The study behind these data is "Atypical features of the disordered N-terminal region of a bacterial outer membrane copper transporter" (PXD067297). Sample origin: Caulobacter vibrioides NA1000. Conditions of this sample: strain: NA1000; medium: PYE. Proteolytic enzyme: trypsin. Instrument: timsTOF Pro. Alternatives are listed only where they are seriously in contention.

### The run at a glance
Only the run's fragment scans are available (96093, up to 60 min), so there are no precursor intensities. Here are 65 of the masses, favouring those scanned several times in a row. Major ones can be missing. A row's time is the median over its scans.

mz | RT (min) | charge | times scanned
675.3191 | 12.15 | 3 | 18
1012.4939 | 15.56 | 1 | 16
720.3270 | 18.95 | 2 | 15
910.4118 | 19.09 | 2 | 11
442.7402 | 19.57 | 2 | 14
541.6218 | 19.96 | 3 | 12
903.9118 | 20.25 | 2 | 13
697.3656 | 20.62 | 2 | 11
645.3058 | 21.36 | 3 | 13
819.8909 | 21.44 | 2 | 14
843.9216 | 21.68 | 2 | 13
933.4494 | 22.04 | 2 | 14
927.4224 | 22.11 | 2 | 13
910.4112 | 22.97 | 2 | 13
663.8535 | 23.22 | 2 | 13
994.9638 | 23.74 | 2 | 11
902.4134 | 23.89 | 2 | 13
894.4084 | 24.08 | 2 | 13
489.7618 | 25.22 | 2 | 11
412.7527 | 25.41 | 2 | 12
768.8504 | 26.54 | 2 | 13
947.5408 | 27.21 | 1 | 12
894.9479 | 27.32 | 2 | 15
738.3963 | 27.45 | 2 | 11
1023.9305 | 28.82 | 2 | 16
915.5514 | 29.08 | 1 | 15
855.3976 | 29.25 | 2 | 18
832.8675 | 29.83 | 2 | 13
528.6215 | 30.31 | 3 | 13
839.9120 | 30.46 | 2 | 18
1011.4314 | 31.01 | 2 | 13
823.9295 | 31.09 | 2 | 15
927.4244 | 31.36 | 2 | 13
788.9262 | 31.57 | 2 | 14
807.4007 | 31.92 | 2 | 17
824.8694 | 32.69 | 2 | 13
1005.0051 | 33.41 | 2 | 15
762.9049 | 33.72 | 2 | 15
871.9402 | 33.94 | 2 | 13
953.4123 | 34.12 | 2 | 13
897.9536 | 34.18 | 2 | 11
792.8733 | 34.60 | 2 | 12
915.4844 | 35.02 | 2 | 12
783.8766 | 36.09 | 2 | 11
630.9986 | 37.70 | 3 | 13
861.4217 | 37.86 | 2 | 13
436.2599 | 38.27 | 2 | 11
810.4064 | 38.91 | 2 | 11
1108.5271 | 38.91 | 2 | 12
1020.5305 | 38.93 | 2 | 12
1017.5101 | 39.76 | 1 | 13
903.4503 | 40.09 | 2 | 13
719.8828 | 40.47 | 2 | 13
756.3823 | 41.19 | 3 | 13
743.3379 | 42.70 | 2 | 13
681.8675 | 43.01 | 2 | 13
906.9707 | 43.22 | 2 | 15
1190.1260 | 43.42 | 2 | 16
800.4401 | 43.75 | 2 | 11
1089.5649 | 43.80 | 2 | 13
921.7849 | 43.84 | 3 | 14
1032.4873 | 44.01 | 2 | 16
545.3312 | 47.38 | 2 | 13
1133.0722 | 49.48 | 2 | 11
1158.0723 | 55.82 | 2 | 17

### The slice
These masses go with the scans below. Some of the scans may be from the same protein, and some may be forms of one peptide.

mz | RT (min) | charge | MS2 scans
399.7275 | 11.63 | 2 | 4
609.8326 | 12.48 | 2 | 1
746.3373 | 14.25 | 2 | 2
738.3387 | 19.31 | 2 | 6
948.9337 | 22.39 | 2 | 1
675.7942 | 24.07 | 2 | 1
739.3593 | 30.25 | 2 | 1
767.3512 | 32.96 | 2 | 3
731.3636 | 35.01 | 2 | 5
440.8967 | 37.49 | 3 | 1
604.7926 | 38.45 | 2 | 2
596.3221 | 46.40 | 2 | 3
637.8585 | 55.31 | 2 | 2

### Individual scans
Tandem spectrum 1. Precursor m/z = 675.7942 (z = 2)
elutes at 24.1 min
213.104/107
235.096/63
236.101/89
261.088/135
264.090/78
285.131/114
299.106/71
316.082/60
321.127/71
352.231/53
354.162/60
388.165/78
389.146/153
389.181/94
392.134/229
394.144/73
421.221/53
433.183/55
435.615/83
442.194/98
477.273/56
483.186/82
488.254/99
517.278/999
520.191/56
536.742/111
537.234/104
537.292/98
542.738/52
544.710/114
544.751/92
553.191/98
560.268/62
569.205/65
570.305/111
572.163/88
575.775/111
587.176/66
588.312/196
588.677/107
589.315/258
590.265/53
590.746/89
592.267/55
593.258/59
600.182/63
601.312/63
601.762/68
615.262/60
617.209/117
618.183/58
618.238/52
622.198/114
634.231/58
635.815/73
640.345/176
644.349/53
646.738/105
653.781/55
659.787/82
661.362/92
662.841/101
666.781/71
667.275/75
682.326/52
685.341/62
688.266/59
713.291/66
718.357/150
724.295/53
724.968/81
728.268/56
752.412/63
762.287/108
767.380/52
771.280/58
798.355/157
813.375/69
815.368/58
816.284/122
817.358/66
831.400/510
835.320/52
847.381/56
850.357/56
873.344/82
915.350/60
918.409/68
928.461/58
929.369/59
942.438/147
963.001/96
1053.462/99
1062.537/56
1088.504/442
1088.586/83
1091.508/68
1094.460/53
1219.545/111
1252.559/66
Proposed sequence: MMEQNEAPSWK [near certain]
From: ABC2-family membrane transporter (CCNA_01334, A0A0H3C7U3)
Fragment assignments: a2 (235.096), b3 (392.134), y4 (517.278), b4 (520.191), y9(2+) (544.751), y5-H2O (570.305), y5 (588.312), y10-NH3(2+) (601.762), b5-NH3 (617.209), b5 (634.231), parent-NH3(2+) (667.275), y7 (831.400), y8-NH3 (942.438), y9 (1088.504), y10 (1219.545)

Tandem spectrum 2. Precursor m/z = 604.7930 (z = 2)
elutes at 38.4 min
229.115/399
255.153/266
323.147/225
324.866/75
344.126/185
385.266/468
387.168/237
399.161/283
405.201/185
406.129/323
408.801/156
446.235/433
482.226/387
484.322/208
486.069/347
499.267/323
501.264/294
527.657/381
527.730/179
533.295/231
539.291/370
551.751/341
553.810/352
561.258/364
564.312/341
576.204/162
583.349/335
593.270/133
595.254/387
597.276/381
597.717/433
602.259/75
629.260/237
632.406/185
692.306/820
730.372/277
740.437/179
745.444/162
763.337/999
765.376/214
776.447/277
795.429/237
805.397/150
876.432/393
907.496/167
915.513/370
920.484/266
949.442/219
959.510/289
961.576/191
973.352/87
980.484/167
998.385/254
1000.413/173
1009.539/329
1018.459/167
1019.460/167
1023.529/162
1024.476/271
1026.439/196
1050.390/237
Proposed sequence: GQFLAPWDM[Oxidation]K [very likely]
From: 2-dehydro-3-deoxyphosphooctonate aldolase (kdsA, B8H5A9)
Fragment assignments: b4 (446.235), b5-H2O (499.267), y4 (595.254), y5 (692.306), y6 (763.337), y7 (876.432)

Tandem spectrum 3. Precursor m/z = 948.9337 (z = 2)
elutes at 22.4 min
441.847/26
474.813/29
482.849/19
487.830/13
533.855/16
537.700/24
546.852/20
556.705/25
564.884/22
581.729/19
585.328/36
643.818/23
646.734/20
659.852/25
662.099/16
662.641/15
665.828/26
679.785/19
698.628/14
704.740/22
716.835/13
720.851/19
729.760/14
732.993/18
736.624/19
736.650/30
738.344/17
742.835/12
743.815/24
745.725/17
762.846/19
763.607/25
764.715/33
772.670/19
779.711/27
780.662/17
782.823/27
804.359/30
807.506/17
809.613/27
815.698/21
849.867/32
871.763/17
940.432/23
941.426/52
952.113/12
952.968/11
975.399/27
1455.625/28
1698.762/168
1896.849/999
Proposed sequence: unassigned

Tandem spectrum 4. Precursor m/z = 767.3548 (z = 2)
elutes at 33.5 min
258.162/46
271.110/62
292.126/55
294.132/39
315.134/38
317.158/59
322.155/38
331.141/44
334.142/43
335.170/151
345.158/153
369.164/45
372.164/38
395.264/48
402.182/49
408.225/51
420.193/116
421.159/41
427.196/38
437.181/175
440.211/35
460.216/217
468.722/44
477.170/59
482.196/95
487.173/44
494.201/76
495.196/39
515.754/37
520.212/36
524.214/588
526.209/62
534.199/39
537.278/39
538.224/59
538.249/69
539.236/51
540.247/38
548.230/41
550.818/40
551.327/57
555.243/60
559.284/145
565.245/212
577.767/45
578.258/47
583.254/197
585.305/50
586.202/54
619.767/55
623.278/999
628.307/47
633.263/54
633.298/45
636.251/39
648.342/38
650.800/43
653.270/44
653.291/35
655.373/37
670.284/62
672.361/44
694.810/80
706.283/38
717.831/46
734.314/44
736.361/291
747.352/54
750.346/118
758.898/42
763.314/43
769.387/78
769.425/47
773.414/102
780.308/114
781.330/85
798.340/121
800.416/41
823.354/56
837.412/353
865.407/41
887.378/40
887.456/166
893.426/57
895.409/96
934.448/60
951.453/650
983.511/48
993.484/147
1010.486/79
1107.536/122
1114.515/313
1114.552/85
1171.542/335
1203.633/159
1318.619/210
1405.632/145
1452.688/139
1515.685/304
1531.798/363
Proposed sequence: GASFGYNTLVSDM[Oxidation]R [near certain]
From: 2-dehydro-3-deoxyphosphooctonate aldolase (kdsA, B8H5A9)
Fragment assignments: y2 (322.155), b4-H2O (345.158), b5-H2O (402.182), b5 (420.193), y3 (437.181), y4-CH4SO (460.216), y4 (524.214), y5-CH4SO (559.284), b6-H2O (565.245), y10-NH3(2+) (577.767), b6 (583.254), y5 (623.278), y11-H2O(2+) (650.800), y12-NH3(2+) (694.810), y6 (736.361), y7-CH4SO (773.414), b8-NH3 (781.330), b8 (798.340), y7 (837.412), y8-CH4SO (887.456), b9-H2O (893.426), y8-NH3 (934.448), y8 (951.453), b10-NH3 (993.484), b10 (1010.486), y10-CH4SO (1107.536), y9 (1114.515), y10 (1171.542), y11 (1318.619), y12 (1405.632)

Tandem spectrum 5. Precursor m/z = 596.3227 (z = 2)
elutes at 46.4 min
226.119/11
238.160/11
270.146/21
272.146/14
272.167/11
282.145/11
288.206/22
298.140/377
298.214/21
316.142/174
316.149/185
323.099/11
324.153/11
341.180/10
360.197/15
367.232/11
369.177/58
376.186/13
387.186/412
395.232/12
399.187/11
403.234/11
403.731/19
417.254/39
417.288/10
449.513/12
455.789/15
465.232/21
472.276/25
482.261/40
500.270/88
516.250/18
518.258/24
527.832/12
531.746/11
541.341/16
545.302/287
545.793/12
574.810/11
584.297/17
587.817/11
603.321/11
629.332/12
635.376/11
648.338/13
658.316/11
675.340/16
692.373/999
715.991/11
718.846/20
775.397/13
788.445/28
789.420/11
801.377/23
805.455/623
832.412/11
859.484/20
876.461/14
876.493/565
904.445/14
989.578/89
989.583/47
Proposed sequence: DSLAIFQEIR [near certain]
From: 2-dehydro-3-deoxyphosphooctonate aldolase (kdsA, B8H5A9)
Fragment assignments: y2 (288.206), b3-H2O (298.140), int LAI (298.214), b3 (316.149), b4-H2O (369.177), b4 (387.186), y6(2+) (403.234), a5 (472.276), b5-H2O (482.261), b5 (500.270), int IFQE (518.258), y4 (545.302), b6-H2O (629.332), y5-NH3 (675.340), y5 (692.373), b7 (775.397), y6 (805.455), y7 (876.493), b8 (904.445), y8 (989.578)

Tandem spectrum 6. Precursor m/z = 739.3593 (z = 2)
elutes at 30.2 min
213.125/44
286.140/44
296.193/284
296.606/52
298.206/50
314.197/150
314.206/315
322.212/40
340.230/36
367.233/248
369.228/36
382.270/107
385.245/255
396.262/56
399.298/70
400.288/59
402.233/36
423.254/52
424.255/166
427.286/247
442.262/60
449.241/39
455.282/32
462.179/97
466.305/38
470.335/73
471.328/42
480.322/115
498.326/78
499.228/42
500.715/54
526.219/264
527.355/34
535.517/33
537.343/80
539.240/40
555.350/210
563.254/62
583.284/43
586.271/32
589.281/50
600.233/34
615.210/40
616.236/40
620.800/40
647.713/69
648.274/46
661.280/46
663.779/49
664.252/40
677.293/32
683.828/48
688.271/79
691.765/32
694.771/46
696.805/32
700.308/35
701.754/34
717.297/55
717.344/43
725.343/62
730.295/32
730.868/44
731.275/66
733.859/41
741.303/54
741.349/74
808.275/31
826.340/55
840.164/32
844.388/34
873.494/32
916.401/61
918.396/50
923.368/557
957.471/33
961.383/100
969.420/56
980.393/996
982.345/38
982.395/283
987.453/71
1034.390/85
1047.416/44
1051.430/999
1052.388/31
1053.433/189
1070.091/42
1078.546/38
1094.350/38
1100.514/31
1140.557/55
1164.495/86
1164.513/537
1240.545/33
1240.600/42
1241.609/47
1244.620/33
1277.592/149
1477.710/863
Proposed sequence: LSIIAGPC[Carbamidomethyl]QM[Oxidation]ESR [very likely]
From: 2-dehydro-3-deoxyphosphooctonate aldolase (kdsA, B8H5A9)
Fragment assignments: b3-H2O (296.193), b3 (314.206), int SIIA (385.245), a4 (399.298), b4 (427.286), a5 (470.335), b5-H2O (480.322), b5 (498.326), y9(2+) (526.219), a6 (527.355), b6-H2O (537.343), b6 (555.350), y5-H2O (648.274), y7 (923.368), y8 (980.393), y9-NH3 (1034.390), y9 (1051.430), y10-CH4SO (1100.514), y10 (1164.513), y11 (1277.592), parent (1477.710)

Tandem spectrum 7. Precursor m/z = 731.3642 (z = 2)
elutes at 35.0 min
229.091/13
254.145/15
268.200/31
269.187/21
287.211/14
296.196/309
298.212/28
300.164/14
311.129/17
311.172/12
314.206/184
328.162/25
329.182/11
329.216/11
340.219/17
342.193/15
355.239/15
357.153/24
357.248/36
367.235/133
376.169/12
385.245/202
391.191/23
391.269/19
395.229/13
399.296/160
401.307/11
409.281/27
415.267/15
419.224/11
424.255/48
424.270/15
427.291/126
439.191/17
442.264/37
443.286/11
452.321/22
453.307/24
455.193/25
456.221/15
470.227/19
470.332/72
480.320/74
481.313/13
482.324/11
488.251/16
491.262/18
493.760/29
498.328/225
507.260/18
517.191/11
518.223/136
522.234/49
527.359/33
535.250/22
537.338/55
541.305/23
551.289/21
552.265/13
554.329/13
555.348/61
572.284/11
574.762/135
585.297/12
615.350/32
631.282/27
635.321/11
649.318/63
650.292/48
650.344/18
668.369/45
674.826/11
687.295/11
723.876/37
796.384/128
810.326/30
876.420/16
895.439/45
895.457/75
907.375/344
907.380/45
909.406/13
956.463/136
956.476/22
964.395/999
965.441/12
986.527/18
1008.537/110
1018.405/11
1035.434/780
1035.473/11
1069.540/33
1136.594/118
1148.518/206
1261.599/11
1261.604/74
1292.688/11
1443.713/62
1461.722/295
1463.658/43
Relative to scan 6, the neutral mass is about 15.99 Da lighter. The peaks in common include scan 6's b3, b4, b5 and b6. Shifted by that mass, divided by the ion's charge: that scan's y7 to 907.375, y8 to 964.395, y9 to 1035.434, y9(2+) to 518.223, y10 to 1148.518.
Proposed sequence: LSIIAGPC[Carbamidomethyl]QMESR [near certain]
From: 2-dehydro-3-deoxyphosphooctonate aldolase (kdsA, B8H5A9)
Fragment assignments: b3-H2O (296.196), int IIA (298.212), b3 (314.206), int SIIA (385.245), y3 (391.191), a4 (399.296), b4-H2O (409.281), b4 (427.291), a5 (470.332), b5-H2O (480.320), b5 (498.328), int PC[Carbamidomethyl]QM (517.191), y9(2+) (518.223), y4 (522.234), b6-H2O (537.338), b6 (555.348), y10(2+) (574.762), y5 (650.292), y12(2+) (674.826), y6 (810.326), y7 (907.375), y8 (964.395), y9-NH3 (1018.405), y9 (1035.434), y10 (1148.518), y11 (1261.604), parent (1461.722)

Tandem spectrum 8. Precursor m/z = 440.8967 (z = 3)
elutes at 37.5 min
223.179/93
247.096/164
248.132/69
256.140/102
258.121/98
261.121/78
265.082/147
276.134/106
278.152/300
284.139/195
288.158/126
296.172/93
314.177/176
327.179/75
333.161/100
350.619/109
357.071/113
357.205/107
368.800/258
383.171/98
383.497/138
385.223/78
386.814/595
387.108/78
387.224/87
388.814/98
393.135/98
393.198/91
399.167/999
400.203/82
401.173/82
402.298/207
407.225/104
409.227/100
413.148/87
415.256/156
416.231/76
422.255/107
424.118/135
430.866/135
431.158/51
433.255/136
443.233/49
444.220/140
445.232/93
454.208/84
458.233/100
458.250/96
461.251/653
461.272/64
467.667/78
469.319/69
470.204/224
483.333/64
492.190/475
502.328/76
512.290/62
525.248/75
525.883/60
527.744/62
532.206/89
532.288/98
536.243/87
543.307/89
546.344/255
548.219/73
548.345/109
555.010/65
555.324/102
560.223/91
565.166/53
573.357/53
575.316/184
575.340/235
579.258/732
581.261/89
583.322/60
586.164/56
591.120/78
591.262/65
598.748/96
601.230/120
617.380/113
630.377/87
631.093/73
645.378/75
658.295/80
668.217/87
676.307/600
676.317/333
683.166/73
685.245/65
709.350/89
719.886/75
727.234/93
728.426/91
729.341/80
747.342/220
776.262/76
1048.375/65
Proposed sequence: KGQFLAPWDMK [near certain]
From: 2-dehydro-3-deoxyphosphooctonate aldolase (kdsA, B8H5A9)
Fragment assignments: y2 (278.152), b3-H2O (296.172), b3 (314.177), int PWD (399.167), a4 (433.255), b4-H2O (443.233), b4-NH3 (444.220), b4 (461.251), int APWD (470.204), y4 (579.258), b6 (645.378), y5-H2O (658.295), y5 (676.317), y6-H2O (729.341), y6 (747.342)

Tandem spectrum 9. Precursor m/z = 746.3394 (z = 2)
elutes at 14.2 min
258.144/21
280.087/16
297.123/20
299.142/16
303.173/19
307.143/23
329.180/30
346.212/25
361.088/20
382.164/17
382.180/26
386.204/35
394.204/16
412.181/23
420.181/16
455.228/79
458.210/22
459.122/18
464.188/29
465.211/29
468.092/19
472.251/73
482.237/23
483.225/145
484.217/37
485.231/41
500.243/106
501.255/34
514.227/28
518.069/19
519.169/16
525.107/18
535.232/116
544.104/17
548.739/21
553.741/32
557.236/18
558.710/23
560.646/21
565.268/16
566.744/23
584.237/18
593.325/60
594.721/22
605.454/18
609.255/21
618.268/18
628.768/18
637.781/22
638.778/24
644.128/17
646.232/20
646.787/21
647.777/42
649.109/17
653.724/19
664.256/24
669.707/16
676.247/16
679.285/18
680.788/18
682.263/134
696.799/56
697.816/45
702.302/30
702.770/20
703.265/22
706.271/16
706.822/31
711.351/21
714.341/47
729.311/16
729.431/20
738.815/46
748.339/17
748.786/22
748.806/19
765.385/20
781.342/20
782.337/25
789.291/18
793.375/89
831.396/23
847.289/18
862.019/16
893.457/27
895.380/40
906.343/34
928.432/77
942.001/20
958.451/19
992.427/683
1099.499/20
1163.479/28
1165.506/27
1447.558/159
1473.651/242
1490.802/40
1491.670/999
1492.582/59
Proposed sequence: VTGAGNPNVM[Oxidation]AC[Carbamidomethyl]ER [near certain]
From: 2-dehydro-3-deoxyphosphooctonate aldolase (kdsA, B8H5A9)
Fragment assignments: b3 (258.144), b4 (329.180), b5 (386.204), y3 (464.188), a6 (472.251), b6-H2O (482.237), b6-NH3 (483.225), b6 (500.243), y4 (535.232), y9(2+) (553.741), y11-NH3(2+) (609.255), y5-CH4SO (618.268), y5-H2O (664.256), y5 (682.263), y13(2+) (696.799), b8 (711.351), parent-CH4SO(2+) (714.341), y6 (781.342), b9-NH3 (793.375), y7 (895.380), y8-CH4SO (928.432), y8 (992.427), y10-CH4SO (1099.499), y10 (1163.479), parent (1491.670)

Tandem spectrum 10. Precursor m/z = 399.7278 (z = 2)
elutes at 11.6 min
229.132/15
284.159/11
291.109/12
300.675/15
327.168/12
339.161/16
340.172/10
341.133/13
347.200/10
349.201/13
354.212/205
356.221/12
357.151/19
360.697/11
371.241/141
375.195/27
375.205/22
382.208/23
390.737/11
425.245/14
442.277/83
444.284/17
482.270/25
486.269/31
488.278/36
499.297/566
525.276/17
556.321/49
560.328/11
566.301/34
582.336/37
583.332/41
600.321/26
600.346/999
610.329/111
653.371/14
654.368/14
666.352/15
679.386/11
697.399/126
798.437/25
Proposed sequence: TPTGAPVR [near certain]
From: 2-dehydro-3-deoxyphosphooctonate aldolase (kdsA, B8H5A9)
Fragment assignments: y6(2+) (300.675), int PTGA (327.168), b4-H2O (339.161), y7(2+) (349.201), y3-NH3 (354.212), y3 (371.241), y4-NH3 (425.245), y4 (442.277), y5-NH3 (482.270), y5 (499.297), b6 (525.276), y6-H2O (582.336), y6 (600.346), y7-H2O (679.386), y7 (697.399)

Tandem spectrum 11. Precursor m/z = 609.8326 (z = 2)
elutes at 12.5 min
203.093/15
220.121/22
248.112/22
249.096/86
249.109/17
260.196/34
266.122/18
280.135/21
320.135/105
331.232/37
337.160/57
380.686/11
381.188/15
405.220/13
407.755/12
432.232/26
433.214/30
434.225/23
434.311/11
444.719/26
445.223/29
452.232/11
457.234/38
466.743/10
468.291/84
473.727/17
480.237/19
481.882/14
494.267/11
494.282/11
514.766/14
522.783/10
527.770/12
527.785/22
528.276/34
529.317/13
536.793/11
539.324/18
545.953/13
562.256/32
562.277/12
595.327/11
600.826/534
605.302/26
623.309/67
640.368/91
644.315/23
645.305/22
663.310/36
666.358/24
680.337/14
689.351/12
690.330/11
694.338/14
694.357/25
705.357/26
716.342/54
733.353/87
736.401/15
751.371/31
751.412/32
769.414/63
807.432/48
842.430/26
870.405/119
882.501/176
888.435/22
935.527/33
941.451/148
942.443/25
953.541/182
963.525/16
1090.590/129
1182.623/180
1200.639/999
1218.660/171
Proposed sequence: QHALETAHALK [near certain]
From: 2-dehydro-3-deoxyphosphooctonate aldolase (kdsA, B8H5A9)
Fragment assignments: b2-H2O (248.112), b2-NH3 (249.096), y2 (260.196), b2 (266.122), b3-NH3 (320.135), y3 (331.232), b3 (337.160), int TAHA (381.188), b4-H2O (432.232), b4-NH3 (433.214), b8(2+) (444.719), b8(2+)+i (445.223), y4 (468.291), b9(2+) (480.237), b10-H2O(2+) (527.770), b10-NH3(2+) (528.276), y10-H2O(2+) (536.793), y5 (539.324), b5-NH3 (562.256), parent-H2O(2+) (600.826), y6 (640.368), b6-NH3 (663.310), b6 (680.337), b7-H2O (733.353), b7 (751.371), y7-H2O (751.412), y7 (769.414), b8-H2O (870.405), y8 (882.501), b8 (888.435), y9-H2O (935.527), b9-H2O (941.451), b9-NH3 (942.443), y9 (953.541), y10 (1090.590), parent (1218.660)

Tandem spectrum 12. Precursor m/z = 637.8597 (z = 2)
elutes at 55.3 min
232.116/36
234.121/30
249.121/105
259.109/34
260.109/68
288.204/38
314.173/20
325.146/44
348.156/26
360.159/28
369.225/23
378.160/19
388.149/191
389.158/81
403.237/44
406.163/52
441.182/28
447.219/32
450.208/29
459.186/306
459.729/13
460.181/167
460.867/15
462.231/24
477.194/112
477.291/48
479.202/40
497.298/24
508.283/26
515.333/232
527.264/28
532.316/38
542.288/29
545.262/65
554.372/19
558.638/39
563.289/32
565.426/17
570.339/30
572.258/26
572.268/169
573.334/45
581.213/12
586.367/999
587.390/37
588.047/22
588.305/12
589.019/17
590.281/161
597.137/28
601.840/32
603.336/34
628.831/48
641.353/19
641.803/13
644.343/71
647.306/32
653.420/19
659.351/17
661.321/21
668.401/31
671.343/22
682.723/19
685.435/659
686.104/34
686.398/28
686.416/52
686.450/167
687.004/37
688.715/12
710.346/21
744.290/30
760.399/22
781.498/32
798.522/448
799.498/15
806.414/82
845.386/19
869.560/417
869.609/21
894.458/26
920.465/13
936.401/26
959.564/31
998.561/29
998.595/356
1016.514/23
Proposed sequence: EFEALVANLLR [near certain]
From: 2-dehydro-3-deoxyphosphooctonate aldolase (kdsA, B8H5A9)
Fragment assignments: a2 (249.121), b2-H2O (259.109), y2 (288.204), int EAL (314.173), int FEA (348.156), a3 (378.160), b3-H2O (388.149), b3 (406.163), b4-H2O (459.186), b4 (477.194), y4 (515.333), b5-H2O (572.268), y10(2+) (573.334), y5 (586.367), b5 (590.281), y6-NH3 (668.401), b6-H2O (671.343), y6 (685.435), b7 (760.399), y7-NH3 (781.498), y7 (798.522), y8 (869.560), y9 (998.595)

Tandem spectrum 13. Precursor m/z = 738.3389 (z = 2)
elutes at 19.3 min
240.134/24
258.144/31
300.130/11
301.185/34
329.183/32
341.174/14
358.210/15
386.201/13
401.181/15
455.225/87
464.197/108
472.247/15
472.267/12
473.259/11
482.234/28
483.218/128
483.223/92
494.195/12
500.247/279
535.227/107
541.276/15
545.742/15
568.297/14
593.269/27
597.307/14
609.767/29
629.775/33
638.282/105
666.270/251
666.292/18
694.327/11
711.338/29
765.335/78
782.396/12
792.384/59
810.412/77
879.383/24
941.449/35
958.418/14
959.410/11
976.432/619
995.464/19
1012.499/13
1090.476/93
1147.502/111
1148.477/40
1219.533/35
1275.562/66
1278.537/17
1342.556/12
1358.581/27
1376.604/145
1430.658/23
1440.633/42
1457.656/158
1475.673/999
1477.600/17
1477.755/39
Against scan 9, the neutral mass is about 16.00 Da lighter. The peaks in common include that scan's b3, b4, b5, b6, b8, y3 and y4. Shifted by that mass, divided by the ion's charge: scan 9's y5 to 666.270, y6 to 765.335, y7 to 879.383, y8 to 976.432, y9(2+) to 545.742.
Proposed sequence: VTGAGNPNVMAC[Carbamidomethyl]ER [near certain]
From: 2-dehydro-3-deoxyphosphooctonate aldolase (kdsA, B8H5A9)
Fragment assignments: b3-H2O (240.134), b3 (258.144), int GAGN (300.130), a4 (301.185), b4 (329.183), a5 (358.210), b5 (386.201), y3 (464.197), b6-H2O (482.234), b6-NH3 (483.218), b6 (500.247), y4 (535.227), y9(2+) (545.742), b7 (597.307), y11(2+) (609.767), y12-NH3(2+) (629.775), y12(2+) (638.282), y5 (666.270), b8 (711.338), y6 (765.335), b9 (810.412), y7 (879.383), b10 (941.449), y8-H2O (958.418), y8-NH3 (959.410), y8 (976.432), b11-NH3 (995.464), b11 (1012.499), y9 (1090.476), y10 (1147.502), y12 (1275.562), y13-H2O (1358.581), y13 (1376.604), parent (1475.673)

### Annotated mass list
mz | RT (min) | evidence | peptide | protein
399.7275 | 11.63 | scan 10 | TPTGAPVR | kdsA
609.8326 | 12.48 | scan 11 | QHALETAHALK | kdsA
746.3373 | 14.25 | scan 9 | VTGAGNPNVM[Oxidation]AC[Carbamidomethyl]ER | kdsA
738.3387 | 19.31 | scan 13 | VTGAGNPNVMAC[Carbamidomethyl]ER | kdsA
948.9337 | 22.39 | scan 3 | not assigned | -
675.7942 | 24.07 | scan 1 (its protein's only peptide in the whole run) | MMEQNEAPSWK | ABC2-family membrane transporter (A0A0H3C7U3) (rests on one peptide)
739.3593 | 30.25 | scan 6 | LSIIAGPC[Carbamidomethyl]QM[Oxidation]ESR | kdsA
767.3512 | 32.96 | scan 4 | GASFGYNTLVSDM[Oxidation]R | kdsA
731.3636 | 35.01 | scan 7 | LSIIAGPC[Carbamidomethyl]QMESR | kdsA
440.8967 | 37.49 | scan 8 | KGQFLAPWDMK | kdsA
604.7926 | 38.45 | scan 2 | GQFLAPWDM[Oxidation]K | kdsA
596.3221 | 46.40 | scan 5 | DSLAIFQEIR | kdsA
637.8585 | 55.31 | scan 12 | EFEALVANLLR | kdsA

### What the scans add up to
- Scans 2, 4, 5, 6, 7, 8, 9, 10, 11, 12 and 13: 9 peptides of 2-dehydro-3-deoxyphosphooctonate aldolase (kdsA, B8H5A9). These scans cover residues 17-24, 31-54, 88-97, 151-161, 167-194 and 269-279 of its 287 residues.